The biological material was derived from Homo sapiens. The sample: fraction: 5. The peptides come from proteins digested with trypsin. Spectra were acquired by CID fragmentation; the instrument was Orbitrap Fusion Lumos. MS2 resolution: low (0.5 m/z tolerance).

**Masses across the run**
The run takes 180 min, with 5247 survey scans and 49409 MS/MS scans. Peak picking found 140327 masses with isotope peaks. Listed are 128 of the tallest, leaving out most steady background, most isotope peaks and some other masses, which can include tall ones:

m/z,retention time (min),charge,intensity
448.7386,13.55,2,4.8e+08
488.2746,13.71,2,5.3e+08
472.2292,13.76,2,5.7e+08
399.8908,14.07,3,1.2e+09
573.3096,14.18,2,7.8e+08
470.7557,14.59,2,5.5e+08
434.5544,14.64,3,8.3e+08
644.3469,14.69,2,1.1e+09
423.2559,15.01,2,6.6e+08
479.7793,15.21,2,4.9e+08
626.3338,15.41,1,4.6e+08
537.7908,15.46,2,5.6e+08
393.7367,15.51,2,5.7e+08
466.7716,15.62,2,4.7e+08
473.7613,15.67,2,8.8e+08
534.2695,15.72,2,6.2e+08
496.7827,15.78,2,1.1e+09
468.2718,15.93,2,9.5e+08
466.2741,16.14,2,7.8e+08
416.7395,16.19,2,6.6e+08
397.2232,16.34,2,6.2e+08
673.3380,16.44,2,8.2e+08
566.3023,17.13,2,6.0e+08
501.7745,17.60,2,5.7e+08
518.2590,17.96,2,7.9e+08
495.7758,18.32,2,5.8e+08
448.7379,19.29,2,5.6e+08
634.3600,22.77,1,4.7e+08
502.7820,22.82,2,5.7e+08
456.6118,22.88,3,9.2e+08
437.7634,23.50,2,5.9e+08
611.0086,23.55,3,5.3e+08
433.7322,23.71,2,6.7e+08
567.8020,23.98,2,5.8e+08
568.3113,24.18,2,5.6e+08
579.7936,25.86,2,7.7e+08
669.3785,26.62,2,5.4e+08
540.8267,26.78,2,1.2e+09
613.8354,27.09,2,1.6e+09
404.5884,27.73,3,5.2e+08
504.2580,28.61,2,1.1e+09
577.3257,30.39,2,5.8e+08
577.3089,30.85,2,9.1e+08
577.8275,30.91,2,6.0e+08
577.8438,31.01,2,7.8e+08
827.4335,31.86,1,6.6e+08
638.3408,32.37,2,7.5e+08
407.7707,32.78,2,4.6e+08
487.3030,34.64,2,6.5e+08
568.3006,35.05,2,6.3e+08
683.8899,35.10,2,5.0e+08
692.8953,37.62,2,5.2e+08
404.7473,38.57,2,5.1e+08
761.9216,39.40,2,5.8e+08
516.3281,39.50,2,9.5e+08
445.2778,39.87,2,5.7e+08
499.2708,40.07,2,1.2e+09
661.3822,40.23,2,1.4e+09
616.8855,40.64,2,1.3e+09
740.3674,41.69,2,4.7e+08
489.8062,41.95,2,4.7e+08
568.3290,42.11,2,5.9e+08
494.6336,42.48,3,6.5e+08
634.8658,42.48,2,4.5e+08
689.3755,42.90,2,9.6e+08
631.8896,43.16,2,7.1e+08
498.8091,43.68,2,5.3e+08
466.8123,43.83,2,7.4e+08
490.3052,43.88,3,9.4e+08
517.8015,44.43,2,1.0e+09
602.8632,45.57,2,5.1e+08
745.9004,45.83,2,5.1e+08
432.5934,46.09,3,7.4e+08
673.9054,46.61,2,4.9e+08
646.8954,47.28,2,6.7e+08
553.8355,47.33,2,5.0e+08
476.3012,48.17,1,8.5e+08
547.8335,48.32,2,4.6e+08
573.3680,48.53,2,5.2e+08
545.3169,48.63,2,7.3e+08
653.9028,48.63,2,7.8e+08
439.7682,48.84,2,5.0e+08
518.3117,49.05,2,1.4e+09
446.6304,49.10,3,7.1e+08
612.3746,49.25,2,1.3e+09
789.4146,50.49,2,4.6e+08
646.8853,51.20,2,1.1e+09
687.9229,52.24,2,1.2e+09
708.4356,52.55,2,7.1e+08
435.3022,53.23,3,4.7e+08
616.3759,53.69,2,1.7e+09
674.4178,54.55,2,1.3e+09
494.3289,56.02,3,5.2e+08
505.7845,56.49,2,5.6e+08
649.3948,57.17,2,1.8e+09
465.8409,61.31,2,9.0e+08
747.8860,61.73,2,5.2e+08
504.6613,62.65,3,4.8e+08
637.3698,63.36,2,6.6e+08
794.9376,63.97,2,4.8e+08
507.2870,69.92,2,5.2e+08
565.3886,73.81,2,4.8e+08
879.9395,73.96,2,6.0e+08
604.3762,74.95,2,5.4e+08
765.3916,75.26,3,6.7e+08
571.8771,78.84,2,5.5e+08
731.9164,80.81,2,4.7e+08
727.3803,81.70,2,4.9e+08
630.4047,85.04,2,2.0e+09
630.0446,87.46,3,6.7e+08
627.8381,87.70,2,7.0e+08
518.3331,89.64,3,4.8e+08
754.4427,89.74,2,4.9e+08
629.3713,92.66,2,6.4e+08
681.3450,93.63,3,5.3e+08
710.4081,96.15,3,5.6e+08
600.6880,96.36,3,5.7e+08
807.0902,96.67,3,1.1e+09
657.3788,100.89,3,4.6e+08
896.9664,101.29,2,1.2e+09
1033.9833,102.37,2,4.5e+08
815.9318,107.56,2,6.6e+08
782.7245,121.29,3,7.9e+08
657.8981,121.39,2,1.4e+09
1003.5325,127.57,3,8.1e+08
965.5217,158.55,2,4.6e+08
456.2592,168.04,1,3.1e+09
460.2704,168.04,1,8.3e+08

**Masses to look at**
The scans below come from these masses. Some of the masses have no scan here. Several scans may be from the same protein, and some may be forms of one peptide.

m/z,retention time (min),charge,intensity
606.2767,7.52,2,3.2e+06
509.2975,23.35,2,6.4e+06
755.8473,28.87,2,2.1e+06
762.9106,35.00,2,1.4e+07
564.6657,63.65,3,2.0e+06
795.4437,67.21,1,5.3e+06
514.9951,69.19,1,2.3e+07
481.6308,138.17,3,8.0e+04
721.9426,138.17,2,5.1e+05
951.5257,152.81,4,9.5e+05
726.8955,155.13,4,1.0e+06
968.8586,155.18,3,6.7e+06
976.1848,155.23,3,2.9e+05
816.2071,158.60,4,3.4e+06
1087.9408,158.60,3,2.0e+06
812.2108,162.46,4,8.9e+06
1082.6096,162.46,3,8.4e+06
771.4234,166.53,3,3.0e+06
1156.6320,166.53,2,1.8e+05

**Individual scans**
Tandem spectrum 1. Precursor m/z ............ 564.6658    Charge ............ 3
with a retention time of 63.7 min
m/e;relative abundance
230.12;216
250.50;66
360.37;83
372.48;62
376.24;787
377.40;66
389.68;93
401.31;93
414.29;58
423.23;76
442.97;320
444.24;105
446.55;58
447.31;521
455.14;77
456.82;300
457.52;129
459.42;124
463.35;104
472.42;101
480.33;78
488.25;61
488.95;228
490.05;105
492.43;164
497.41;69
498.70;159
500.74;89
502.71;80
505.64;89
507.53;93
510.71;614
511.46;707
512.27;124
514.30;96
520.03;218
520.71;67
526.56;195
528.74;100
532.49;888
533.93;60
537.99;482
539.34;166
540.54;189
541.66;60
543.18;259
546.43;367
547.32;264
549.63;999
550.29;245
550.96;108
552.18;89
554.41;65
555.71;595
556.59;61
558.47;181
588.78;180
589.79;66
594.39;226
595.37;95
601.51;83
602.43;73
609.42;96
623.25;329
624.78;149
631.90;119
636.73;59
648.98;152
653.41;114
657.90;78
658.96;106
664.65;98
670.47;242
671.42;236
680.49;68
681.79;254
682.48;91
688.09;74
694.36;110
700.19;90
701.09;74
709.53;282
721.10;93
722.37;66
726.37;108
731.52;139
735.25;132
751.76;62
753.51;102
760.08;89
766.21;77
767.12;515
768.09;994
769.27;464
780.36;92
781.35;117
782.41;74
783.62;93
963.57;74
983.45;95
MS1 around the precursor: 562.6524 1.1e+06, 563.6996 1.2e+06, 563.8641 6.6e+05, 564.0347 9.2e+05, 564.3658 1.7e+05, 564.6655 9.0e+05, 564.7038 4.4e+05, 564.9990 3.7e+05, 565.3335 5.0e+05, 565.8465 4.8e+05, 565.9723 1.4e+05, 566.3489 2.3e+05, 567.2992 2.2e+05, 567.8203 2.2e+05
Fragment annotation: y1 376.24, y1 iso1 377.40, y2 447.31, b6++ 456.82, b7++ 492.43, b8++ 549.63, b3-NH3 554.41, y3 594.39, y3 iso1 595.37, b9++ 623.25, b4-NH3 653.41, b10++ 658.96, b4 670.47, y4 709.53, y5 780.36
First choice: (+229.16)-RNAVLEADFAK(+229.16) (99%)
Source protein: Proteasome subunit beta type-7 (PSMB7, Q99436)

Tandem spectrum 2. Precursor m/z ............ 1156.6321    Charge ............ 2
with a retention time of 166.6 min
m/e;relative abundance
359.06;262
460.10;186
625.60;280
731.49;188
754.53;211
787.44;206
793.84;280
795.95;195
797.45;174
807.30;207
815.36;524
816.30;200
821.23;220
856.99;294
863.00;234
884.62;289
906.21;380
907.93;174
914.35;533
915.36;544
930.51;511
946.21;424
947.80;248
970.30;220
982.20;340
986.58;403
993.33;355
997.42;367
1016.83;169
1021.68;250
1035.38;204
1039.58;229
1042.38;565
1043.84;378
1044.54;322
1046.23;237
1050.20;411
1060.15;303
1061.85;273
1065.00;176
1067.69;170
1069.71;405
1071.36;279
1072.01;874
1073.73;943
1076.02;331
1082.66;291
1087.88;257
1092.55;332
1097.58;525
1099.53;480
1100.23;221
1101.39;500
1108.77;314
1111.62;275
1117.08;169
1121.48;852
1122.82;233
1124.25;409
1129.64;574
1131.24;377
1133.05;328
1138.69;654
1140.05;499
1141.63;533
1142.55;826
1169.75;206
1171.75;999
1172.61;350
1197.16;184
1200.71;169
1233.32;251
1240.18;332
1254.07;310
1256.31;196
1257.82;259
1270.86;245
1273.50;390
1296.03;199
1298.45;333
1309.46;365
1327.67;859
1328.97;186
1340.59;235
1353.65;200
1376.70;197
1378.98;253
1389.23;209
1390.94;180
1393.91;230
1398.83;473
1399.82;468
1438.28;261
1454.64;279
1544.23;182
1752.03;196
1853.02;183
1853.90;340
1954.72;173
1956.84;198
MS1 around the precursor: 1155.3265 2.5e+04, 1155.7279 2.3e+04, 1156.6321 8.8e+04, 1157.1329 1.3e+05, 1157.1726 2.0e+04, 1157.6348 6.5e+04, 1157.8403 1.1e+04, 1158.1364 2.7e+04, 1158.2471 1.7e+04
Fragment annotation: b1 359.06, b2 460.10, a5 787.44, b5-H2O 797.45, b5 815.36, b5 iso1 816.30, b6 914.35, y10 1042.38, y11 1141.63, b9 1171.75, b9 iso1 1172.61, y13 1327.67, y14 1398.83, y14 iso1 1399.82, b12 1454.64, y18 1853.02
First choice: (+229.16)-ETPEEVAADVLAEVITAAVR (90%)
Source protein: A-kinase anchor protein 8 (AKAP8, O43823)

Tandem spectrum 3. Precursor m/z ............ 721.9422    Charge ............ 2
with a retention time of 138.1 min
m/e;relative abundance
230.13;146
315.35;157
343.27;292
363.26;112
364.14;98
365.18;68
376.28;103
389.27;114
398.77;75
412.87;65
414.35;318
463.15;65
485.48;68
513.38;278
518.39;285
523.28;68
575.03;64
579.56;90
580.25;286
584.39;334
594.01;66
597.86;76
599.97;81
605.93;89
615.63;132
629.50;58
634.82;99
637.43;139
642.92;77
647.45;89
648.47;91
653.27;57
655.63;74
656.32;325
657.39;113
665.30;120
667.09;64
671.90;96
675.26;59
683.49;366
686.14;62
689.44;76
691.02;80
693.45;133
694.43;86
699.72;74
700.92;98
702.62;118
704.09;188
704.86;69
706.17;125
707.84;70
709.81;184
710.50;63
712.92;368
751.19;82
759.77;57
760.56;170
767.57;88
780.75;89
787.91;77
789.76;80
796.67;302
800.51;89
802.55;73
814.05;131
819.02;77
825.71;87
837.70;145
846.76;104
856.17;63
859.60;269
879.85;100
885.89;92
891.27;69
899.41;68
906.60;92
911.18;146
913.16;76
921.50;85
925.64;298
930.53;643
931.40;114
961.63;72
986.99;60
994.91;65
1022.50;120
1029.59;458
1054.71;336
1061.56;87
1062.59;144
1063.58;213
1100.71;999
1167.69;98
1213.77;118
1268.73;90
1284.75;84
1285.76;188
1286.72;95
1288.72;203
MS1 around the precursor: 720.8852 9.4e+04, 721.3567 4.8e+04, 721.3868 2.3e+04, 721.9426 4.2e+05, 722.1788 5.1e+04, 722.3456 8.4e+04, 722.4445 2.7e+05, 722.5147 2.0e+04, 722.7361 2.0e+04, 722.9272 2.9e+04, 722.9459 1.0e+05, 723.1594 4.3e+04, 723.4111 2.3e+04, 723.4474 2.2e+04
Fragment annotation: a1 315.35, b1 343.27, y3 389.27, b2 414.35, a3 485.48, b3 513.38, y4 518.39, b4 584.39, y5-H2O 629.50, y5 647.45, b5 683.49, p-H2O++ 712.92, y6 760.56, b6 796.67, y7 859.60, b7 925.64, y8 930.53, y8 iso1 931.40, y9 1029.59, b8 1054.71, y10 1100.71, b9 1167.69, b10 1268.73
First choice: (+229.16)-IAVAVLEEITR (99%)
Source protein: RANBP2-like and GRIP domain-containing protein 8 (RGPD8, O14715)

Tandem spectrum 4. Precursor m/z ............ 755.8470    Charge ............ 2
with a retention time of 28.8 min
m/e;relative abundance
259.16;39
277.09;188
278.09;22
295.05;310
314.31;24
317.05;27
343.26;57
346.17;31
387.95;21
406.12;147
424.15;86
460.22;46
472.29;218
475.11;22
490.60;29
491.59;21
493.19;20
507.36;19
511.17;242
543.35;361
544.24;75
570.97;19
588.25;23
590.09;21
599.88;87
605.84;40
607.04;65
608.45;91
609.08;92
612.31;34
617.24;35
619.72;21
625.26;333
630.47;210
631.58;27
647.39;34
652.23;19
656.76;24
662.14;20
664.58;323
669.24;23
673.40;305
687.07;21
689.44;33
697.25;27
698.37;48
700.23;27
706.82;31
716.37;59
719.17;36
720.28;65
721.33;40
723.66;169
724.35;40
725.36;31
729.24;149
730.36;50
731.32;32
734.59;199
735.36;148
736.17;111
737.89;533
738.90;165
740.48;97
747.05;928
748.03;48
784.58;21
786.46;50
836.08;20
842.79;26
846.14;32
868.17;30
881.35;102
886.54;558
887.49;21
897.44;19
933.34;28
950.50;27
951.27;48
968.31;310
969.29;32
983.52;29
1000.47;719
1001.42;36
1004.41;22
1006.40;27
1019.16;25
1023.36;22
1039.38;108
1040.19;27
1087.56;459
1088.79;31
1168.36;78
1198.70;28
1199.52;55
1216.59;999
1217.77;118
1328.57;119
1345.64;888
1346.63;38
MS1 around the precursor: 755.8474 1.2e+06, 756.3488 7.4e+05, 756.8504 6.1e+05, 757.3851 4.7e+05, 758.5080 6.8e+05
Fragment annotation: y2-H2O 277.09, y2 295.05, b1 343.26, y3-H2O 406.12, y3 424.15, b2 472.29, y4-H2O 493.19, y4 511.17, b3 543.35, b3 iso1 544.24, b4-H2O 612.31, y5 625.26, b4 630.47, b4 iso1 631.58, b5-H2O 740.48, p-H2O++ 747.05, y7 881.35, b6 886.54, b6 iso1 887.49, y8 968.31, y8 iso1 969.29, b7-NH3 983.52, b7 1000.47, b7 iso1 1001.42, y9 1039.38, y9 iso1 1040.19, b8 1087.56, y10 1168.36, b9-NH3 1199.52, b9 1216.59, b9 iso1 1217.77, b10-NH3 1328.57, b10 1345.64, b10 iso1 1346.63
First choice: (+229.16)-LEASQQNSEEM(+15.99) (99%)
Source protein: B-cell CLL/lymphoma 7 protein family member A (BCL7A, Q4VC05)

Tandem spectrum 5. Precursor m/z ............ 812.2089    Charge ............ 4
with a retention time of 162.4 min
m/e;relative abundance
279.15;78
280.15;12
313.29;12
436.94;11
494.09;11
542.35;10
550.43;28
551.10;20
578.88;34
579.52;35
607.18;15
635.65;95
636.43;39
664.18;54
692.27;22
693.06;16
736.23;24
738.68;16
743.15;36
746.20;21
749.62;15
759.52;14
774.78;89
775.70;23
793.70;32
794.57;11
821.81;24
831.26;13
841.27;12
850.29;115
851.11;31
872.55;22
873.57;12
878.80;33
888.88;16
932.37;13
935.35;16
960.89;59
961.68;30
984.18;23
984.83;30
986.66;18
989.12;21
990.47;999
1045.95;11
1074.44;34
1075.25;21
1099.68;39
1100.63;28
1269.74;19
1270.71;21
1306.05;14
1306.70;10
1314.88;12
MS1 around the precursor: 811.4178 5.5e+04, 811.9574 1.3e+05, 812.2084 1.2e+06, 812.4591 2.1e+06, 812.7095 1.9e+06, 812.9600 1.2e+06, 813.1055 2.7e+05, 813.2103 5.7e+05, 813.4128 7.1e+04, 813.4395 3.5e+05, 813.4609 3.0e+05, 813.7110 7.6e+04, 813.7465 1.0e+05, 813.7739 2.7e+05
Fragment annotation: y2 279.15, b10++ 635.65, b13++ 736.23, y11++ 746.20, y12++ 774.78, b14++ 793.70, b15++ 850.29, b6 872.55, b6 iso1 873.57, b16++ 878.80, y16++ 960.89, y17++ 989.12, y19++ 1074.44, b8 1099.68, b8 iso1 1100.63
First choice: (+229.16)-TITDVINIGIGGSDLGPLMVTEALK(+229.16)PY (99%)
Source protein: Glucose-6-phosphate isomerase (GPI, P06744)

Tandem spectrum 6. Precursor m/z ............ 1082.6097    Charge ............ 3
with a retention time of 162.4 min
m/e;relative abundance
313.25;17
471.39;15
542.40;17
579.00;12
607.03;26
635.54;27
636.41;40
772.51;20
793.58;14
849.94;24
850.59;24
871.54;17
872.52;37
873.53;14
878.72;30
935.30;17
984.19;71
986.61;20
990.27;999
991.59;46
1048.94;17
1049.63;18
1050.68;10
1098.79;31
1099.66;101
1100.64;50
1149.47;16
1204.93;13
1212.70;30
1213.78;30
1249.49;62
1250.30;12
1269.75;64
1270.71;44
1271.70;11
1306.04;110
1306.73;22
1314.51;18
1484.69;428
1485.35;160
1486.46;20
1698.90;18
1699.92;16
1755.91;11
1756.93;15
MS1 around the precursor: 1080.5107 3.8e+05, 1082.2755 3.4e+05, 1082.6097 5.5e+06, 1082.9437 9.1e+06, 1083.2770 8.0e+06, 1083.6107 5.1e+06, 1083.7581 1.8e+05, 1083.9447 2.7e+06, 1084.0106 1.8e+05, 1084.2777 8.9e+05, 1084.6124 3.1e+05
The same neutral mass as scan 5, in a different charge state and at about the same time. Recurring here: that scan's b6, b8, b10++, b15++ and b16++.
Fragment annotation: b10++ 635.54, y3 636.41, b15++ 849.94, b6 872.52, b6 iso1 873.53, b16++ 878.72, b7 986.61, b25+++ 990.27, b20++ 1098.79, b8 1099.66, b8 iso1 1100.64, b22++ 1213.78, b23++ 1249.49, b10 1269.75, b10 iso1 1270.71, b24++ 1306.04, b25++ 1484.69, b15 1698.90, b15 iso1 1699.92
First choice: (+229.16)-TITDVINIGIGGSDLGPLMVTEALK(+229.16)PY (90%)
Source protein: Glucose-6-phosphate isomerase (GPI, P06744)

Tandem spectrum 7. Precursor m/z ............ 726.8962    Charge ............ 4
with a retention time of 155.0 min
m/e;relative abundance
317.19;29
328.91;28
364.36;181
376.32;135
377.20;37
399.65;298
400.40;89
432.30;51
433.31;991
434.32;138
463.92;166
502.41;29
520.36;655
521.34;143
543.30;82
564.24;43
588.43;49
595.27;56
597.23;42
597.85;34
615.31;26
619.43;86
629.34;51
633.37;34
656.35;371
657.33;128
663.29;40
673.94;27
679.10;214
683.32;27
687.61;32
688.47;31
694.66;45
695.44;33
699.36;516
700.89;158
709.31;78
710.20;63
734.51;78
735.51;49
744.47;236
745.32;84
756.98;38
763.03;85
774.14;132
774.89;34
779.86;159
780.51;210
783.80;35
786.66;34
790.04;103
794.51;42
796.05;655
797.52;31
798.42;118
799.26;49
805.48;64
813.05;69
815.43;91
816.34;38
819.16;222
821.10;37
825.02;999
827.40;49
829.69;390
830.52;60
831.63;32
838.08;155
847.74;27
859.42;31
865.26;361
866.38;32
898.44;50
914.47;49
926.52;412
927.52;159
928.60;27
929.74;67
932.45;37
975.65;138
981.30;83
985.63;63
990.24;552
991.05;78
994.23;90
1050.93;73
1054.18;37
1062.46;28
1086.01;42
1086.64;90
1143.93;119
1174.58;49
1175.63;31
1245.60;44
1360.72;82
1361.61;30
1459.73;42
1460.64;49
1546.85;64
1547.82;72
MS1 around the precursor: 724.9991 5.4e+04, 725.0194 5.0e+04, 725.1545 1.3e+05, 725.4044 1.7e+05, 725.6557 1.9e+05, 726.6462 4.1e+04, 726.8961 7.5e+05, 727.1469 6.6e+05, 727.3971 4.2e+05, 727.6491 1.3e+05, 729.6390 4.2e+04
Fragment annotation: b1 317.19, b5++ 364.36, y1 376.32, y1 iso1 377.20, y2 433.31, y2 iso1 434.32, b7++ 463.92, y3-H2O 502.41, y3 520.36, y3 iso1 521.34, b3 543.30, y4 619.43, b4 656.35, b4 iso1 657.33, y5 734.51, b12++ 744.47, b13++ 779.86, b6 798.42, b6 iso1 799.26, y6 805.48, b14++ 829.69, b15++ 865.26, b7 926.52, b7 iso1 927.52, y17++ 990.24, b17++ 994.23, y18++ 1054.18, b20++ 1143.93
First choice: (+229.16)-SPELAAQPSTYLAVAEELADVSGK(+229.16) (99%)
Source protein: Retinol dehydrogenase 13 (RDH13, Q8NBN7)

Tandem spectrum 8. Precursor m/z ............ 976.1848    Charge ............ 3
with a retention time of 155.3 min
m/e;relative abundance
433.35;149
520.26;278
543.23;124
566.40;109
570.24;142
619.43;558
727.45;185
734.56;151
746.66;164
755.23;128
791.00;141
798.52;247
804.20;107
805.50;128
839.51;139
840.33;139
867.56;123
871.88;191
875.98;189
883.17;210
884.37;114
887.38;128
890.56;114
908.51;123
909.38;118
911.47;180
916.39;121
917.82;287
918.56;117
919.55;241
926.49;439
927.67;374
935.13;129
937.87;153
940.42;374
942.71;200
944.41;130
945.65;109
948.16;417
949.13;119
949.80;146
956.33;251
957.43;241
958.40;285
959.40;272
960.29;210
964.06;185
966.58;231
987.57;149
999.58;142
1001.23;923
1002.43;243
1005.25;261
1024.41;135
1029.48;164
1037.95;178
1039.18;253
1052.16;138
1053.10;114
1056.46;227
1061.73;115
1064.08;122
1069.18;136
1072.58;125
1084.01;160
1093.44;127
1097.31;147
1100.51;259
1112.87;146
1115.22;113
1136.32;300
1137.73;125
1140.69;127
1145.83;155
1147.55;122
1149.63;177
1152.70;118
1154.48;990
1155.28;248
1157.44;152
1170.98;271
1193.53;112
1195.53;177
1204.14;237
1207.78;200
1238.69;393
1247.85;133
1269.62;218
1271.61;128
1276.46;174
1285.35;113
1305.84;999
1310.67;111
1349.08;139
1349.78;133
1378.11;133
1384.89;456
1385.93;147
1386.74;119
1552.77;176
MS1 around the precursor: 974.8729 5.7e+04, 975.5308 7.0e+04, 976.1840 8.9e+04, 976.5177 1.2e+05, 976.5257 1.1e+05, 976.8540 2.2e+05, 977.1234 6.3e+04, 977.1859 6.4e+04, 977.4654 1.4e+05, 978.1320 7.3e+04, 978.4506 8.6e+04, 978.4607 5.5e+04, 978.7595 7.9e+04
Against scan 7, the neutral mass is about 21.98 Da heavier. Recurring here: that scan's b3, b6, b7, y2, y3, y4, y5 and y6. Shifted by that mass, divided by the ion's charge: that scan's b17++ to 1005.25, b20++ to 1154.48, y17++ to 1001.23.
Fragment annotation: y2 433.35, y3 520.26, b3 543.23, y4 619.43, b5 727.45, y5 734.56, b6 798.52, y6 805.50, b7-H2O 908.51, y7 918.56, b7 926.49, b16++ 940.42, y17++ 1001.23, b17++ 1005.25, b18++ 1061.73, b19++ 1097.31, y19++ 1100.51, y20++ 1136.32, b20++ 1154.48, b21++ 1204.14, b22-H2O++ 1238.69, b22++ 1247.85, y10 1269.62, b23++ 1276.46, y23++ 1305.84, y13 1552.77
First choice: (+229.16)-SPELAAQPSTYLAVAEELADVSGK(+229.16) plus a sodium ion in place of a proton (+21.982 Da), site not determined (90%)
Source protein: Retinol dehydrogenase 13 (RDH13, Q8NBN7)

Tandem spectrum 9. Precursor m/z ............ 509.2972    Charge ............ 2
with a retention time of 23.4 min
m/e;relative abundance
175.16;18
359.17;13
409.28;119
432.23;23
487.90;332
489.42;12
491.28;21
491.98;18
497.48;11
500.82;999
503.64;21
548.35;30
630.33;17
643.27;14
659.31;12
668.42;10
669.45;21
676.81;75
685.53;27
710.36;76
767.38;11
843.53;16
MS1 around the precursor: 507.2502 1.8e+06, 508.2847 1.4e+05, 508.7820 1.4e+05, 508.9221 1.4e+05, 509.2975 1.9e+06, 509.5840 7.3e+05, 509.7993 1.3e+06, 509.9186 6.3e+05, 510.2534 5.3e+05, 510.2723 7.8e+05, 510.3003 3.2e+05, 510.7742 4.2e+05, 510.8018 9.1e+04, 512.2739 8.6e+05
Fragment annotation: no assignments
First choice: not identified

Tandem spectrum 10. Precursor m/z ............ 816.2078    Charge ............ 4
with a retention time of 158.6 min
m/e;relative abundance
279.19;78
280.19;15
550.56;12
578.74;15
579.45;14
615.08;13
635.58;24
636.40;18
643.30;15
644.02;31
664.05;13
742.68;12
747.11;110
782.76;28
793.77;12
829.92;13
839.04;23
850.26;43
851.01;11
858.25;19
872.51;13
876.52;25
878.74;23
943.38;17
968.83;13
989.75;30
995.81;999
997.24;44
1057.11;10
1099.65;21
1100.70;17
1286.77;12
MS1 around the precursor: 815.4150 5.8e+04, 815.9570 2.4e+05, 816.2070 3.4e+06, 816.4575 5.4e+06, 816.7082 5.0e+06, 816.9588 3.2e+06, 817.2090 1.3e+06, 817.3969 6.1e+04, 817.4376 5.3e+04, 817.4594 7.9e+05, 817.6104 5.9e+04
Compared with scan 6, the neutral mass is about 15.99 Da heavier. The peaks in common include that scan's b8, b10++, b15++ and b16++.
Fragment annotation: y2 279.19, b10++ 635.58, y12++ 782.76, y13++ 839.04, b15++ 850.26, b16++ 878.74, y17++ 997.24, b8 1099.65, b8 iso1 1100.70
First choice: (+229.16)-TITDVINIGIGGSDLGPLM(+15.99)VTEALK(+229.16)PY (90%)
Source protein: Glucose-6-phosphate isomerase (GPI, P06744)

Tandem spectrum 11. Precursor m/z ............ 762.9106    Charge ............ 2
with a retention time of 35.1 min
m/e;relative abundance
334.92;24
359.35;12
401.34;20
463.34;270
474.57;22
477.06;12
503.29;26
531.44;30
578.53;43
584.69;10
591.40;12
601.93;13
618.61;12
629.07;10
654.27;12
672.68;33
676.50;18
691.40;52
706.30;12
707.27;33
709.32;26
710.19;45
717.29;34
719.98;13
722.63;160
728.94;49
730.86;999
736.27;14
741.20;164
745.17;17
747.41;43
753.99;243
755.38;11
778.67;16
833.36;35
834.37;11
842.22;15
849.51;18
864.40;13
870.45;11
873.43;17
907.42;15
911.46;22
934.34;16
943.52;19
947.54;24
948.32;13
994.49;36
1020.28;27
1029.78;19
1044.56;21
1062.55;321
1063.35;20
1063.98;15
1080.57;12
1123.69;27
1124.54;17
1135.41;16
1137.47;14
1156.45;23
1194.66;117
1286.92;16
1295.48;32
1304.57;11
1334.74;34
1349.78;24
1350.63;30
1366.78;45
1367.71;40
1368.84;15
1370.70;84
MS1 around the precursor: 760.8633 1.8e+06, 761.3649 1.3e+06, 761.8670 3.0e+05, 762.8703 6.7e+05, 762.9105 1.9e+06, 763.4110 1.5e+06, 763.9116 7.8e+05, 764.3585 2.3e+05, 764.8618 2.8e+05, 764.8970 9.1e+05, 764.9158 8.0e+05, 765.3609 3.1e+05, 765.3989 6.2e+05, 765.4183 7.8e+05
Fragment annotation: y2 463.34, a3 503.29, b3 531.44, y3 578.53, y4 691.40, b5 747.41, p-H2O++ 753.99, b7 947.54, y7 994.49, b8-H2O 1044.56, b8 1062.55, y8 1123.69, y8 iso1 1124.54, y9 1194.66
First choice: (+229.16)-TAESESLDSK(+229.16) (99%)
Source protein: Poly(ADP-ribose) glycohydrolase (PARG, Q86W56)

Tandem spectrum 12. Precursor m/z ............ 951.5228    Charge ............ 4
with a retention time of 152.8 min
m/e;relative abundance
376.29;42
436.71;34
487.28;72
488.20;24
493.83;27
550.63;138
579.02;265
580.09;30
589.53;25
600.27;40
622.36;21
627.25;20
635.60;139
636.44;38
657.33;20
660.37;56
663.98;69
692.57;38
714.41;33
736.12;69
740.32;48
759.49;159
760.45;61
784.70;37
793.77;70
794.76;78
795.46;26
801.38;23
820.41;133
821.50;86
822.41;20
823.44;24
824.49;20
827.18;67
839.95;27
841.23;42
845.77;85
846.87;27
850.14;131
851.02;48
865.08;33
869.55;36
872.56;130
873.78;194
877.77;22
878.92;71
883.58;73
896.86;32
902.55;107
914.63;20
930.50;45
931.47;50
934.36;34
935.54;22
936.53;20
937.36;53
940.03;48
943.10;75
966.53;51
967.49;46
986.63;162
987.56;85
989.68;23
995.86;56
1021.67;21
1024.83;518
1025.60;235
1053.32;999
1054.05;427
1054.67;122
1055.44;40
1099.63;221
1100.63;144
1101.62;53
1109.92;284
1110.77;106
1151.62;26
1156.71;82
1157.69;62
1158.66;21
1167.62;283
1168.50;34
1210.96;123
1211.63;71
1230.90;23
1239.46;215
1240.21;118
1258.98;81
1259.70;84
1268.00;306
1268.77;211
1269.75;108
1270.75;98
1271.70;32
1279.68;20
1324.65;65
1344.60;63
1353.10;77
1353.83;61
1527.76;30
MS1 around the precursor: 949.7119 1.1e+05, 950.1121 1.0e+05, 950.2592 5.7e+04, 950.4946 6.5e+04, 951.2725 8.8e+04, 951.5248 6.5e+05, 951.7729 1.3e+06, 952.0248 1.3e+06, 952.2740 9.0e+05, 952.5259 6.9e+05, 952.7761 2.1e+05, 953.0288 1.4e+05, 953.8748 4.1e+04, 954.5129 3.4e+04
Compared with scan 10, the neutral mass is about 541.26 Da heavier. The peaks in common include scan 10's b8, b10++ and b15++. Moved by the same mass, divided by the ion's charge: scan 10's y2 to 820.41 (y8 here), y12++ to 1053.32 (y18++ here), y13++ to 1109.92 (y19++ here), y17++ to 1268.00 (y23++ here).
Fragment annotation: b9++ 579.02, b10++ 635.60, b4 660.37, b5 759.49, b5 iso1 760.45, y8 820.41, y8 iso1 821.50, b15++ 850.14, b6 872.56, y25+++ 902.55, b7 986.63, b7 iso1 987.56, y17++ 1024.83, y18++ 1053.32, b8 1099.63, b8 iso1 1100.63, y19++ 1109.92, b9 1156.71, b9 iso1 1157.69, y20++ 1167.62, y21++ 1210.96, y22++ 1239.46, y23++ 1268.00
First choice: (+229.16)-TITDVINIGIGGSDLGPLM(+15.99)VTEALK(+229.16)PYSSGGPR (99%)
Source protein: Glucose-6-phosphate isomerase (GPI, P06744)

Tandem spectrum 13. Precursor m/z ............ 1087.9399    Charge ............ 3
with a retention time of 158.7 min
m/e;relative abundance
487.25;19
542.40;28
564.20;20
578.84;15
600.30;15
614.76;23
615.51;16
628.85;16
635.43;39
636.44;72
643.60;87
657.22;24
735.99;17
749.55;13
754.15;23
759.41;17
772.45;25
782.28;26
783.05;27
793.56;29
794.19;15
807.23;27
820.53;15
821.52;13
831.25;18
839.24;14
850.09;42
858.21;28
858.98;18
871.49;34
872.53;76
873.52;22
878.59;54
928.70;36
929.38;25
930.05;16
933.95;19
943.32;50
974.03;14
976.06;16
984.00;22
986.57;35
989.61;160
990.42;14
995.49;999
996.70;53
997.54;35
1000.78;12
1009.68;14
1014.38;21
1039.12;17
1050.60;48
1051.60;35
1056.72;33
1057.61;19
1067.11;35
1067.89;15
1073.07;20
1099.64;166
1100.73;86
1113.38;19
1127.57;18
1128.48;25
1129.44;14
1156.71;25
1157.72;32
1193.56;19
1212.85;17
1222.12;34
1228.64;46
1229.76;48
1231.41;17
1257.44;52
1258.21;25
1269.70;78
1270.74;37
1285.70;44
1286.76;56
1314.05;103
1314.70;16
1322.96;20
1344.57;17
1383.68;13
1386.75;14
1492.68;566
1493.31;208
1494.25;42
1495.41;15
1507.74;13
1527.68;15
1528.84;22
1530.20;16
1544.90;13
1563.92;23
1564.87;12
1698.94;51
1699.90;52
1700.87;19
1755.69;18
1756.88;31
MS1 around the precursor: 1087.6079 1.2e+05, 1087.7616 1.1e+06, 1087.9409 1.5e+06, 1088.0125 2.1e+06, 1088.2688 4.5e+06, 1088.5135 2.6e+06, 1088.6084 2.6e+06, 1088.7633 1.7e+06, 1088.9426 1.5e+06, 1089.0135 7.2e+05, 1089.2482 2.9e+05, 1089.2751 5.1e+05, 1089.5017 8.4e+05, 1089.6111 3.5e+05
The same neutral mass as scan 10, in a different charge state and at about the same time. Shared peaks include that scan's b8, b15++ and b16++.
Fragment annotation: y3 636.44, b14++ 793.56, b15++ 850.09, b6 872.53, b6 iso1 873.52, b16++ 878.59, b7 986.57, b25+++ 995.49, y7 1050.60, y7 iso1 1051.60, y19-H2O++ 1073.07, b8 1099.64, b8 iso1 1100.73, b9 1156.71, b10 1269.70, b10 iso1 1270.74, b24++ 1314.05, b25++ 1492.68, y12 1563.92, y12 iso1 1564.87, b15 1698.94, b15 iso1 1699.90
First choice: (+229.16)-TITDVINIGIGGSDLGPLM(+15.99)VTEALK(+229.16)PY (99%)
Source protein: Glucose-6-phosphate isomerase (GPI, P06744)

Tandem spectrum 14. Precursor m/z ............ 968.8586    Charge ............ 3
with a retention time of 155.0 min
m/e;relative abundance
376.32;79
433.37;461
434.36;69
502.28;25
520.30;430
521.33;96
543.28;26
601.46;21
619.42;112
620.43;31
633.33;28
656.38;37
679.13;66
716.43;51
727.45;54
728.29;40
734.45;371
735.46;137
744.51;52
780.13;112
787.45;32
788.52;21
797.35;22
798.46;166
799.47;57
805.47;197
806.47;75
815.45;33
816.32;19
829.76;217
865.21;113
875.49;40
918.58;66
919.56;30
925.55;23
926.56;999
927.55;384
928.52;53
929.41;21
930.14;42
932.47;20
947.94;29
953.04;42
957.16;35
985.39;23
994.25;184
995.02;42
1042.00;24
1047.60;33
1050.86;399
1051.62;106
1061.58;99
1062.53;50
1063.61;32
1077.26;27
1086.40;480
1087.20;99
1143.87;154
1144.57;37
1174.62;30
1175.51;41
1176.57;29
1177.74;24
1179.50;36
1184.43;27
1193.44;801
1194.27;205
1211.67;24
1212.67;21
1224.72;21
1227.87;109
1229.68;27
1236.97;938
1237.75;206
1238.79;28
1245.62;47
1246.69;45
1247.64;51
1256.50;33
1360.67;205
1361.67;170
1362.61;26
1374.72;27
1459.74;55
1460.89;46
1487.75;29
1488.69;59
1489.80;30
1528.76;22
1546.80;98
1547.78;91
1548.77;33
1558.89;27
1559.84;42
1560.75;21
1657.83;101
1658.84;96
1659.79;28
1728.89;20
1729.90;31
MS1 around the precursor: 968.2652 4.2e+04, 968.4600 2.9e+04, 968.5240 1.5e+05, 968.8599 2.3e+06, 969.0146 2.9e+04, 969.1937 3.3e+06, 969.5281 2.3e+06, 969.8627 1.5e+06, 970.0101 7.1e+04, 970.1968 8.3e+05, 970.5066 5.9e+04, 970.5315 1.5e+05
The same neutral mass as scan 7, in a different charge state and at about the same time. The peaks in common include that scan's b17++, b20++, y1, y2, y3, y4, y5 and y6.
Fragment annotation: y1 376.32, y2 433.37, y2 iso1 434.36, y3 520.30, y3 iso1 521.33, b3 543.28, y4-H2O 601.46, y4 619.42, y4 iso1 620.43, b4 656.38, y5-H2O 716.43, b5 727.45, y5 734.45, y5 iso1 735.46, b12++ 744.51, b13++ 780.13, y6-H2O 787.45, b6 798.46, b6 iso1 799.47, y6 805.47, y6 iso1 806.47, b14++ 829.76, b15++ 865.21, y7 918.58, y7 iso1 919.56, b7 926.56, b7 iso1 927.55, b17++ 994.25, y8 1047.60, b18++ 1050.86, b19++ 1086.40, b20++ 1143.87, b21++ 1193.44, b10 1211.67, b10 iso1 1212.67, b22-H2O++ 1227.87, y10-H2O 1229.68, b22++ 1236.97, y10 1247.64, b11 1374.72, b12 1487.75, b13 1558.89, b14 1657.83, b14 iso1 1658.84, b15 1728.89
First choice: (+229.16)-SPELAAQPSTYLAVAEELADVSGK(+229.16) (99%)
Source protein: Retinol dehydrogenase 13 (RDH13, Q8NBN7)

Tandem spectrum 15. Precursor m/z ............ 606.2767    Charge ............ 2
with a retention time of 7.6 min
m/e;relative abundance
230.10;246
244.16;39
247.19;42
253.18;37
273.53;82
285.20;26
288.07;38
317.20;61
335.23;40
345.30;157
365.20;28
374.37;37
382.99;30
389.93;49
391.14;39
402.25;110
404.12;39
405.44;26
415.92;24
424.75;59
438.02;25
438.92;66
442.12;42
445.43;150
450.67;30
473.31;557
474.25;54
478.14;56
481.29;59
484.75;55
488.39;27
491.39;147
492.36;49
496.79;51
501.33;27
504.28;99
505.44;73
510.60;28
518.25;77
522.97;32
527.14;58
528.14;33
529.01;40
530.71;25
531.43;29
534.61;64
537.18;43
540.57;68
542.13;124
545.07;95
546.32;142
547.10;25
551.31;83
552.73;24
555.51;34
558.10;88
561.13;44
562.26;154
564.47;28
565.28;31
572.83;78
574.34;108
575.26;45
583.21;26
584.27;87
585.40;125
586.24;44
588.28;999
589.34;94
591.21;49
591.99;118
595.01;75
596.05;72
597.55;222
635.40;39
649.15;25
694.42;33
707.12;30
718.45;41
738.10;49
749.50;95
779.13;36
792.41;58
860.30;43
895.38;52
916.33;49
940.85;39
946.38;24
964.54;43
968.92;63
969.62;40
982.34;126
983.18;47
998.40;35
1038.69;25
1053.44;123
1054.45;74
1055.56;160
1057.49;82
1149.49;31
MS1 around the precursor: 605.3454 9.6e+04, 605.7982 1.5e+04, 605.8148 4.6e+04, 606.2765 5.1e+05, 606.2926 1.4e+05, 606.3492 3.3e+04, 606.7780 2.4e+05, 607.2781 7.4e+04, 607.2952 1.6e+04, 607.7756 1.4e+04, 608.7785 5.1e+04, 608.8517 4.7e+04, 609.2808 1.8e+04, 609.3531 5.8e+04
Fragment annotation: no assignments
First choice: no peptide assigned

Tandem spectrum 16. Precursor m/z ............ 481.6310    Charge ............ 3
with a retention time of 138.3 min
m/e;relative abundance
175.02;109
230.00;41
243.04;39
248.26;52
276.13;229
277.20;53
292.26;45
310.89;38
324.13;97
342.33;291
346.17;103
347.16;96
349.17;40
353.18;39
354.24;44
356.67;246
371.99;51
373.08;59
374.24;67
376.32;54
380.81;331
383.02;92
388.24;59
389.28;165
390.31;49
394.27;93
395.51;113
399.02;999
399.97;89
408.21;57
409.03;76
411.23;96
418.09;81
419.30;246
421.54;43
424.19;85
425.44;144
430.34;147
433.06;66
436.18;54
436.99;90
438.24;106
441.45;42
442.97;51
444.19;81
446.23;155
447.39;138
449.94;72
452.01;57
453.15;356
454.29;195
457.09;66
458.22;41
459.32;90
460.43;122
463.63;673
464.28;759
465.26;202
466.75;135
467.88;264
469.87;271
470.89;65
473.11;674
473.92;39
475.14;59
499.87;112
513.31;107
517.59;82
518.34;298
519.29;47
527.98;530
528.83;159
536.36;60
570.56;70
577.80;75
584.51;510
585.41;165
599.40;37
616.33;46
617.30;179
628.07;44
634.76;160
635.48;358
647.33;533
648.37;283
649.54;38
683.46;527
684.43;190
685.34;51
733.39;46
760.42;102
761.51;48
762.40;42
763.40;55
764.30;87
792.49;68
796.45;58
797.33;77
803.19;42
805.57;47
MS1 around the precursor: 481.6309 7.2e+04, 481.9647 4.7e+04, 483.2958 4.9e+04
The same neutral mass as scan 3, at another charge and at about the same time. The peaks in common include scan 3's b3, b5, y3, y4, y5 and y6.
Fragment annotation: y1 175.02, y2 276.13, y5++ 324.13, b5++ 342.33, y6++ 380.81, y3 389.28, y3 iso1 390.31, b6++ 399.02, y7++ 430.34, b7++ 463.63, b3 513.31, y4 518.34, y4 iso1 519.29, b8++ 527.98, b9++ 584.51, y5 647.33, y5 iso1 648.37, b5 683.46, b5 iso1 684.43, y6 760.42, y6 iso1 761.51
First choice: (+229.16)-IAVAVLEEITR (99%)
Source protein: RANBP2-like and GRIP domain-containing protein 8 (RGPD8, O14715)

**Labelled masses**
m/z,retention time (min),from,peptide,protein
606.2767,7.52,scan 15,unassigned,-
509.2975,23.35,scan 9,unassigned,-
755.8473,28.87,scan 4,(+229.16)-LEASQQNSEEM(+15.99),BCL7A
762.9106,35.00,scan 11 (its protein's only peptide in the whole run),(+229.16)-TAESESLDSK(+229.16),PARG (rests on one peptide)
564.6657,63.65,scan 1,(+229.16)-RNAVLEADFAK(+229.16),PSMB7
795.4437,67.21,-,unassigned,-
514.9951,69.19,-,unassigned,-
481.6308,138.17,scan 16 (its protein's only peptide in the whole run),(+229.16)-IAVAVLEEITR,RGPD8 (rests on one peptide)
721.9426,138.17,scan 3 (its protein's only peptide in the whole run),(+229.16)-IAVAVLEEITR,RGPD8 (rests on one peptide)
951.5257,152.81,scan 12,(+229.16)-TITDVINIGIGGSDLGPLM(+15.99)VTEALK(+229.16)PYSSGGPR,GPI
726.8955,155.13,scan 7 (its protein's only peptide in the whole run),(+229.16)-SPELAAQPSTYLAVAEELADVSGK(+229.16),RDH13 (rests on one peptide)
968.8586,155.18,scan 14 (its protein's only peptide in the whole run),(+229.16)-SPELAAQPSTYLAVAEELADVSGK(+229.16),RDH13 (rests on one peptide)
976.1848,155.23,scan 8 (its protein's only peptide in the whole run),"(+229.16)-SPELAAQPSTYLAVAEELADVSGK(+229.16) and a sodium ion in place of a proton (+21.982 Da), position not fixed by the fragments",RDH13 (rests on one peptide)
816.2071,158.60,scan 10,(+229.16)-TITDVINIGIGGSDLGPLM(+15.99)VTEALK(+229.16)PY,GPI
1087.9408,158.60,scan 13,(+229.16)-TITDVINIGIGGSDLGPLM(+15.99)VTEALK(+229.16)PY,GPI
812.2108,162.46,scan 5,(+229.16)-TITDVINIGIGGSDLGPLMVTEALK(+229.16)PY,GPI
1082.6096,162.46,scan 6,(+229.16)-TITDVINIGIGGSDLGPLMVTEALK(+229.16)PY,GPI
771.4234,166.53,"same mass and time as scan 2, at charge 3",(+229.16)-ETPEEVAADVLAEVITAAVR,AKAP8
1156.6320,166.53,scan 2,(+229.16)-ETPEEVAADVLAEVITAAVR,AKAP8

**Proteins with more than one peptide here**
- Scans 5, 6, 10, 12 and 13: 2 peptides of Glucose-6-phosphate isomerase (GPI, P06744). These scans cover residues 148-180 of its 558 residues.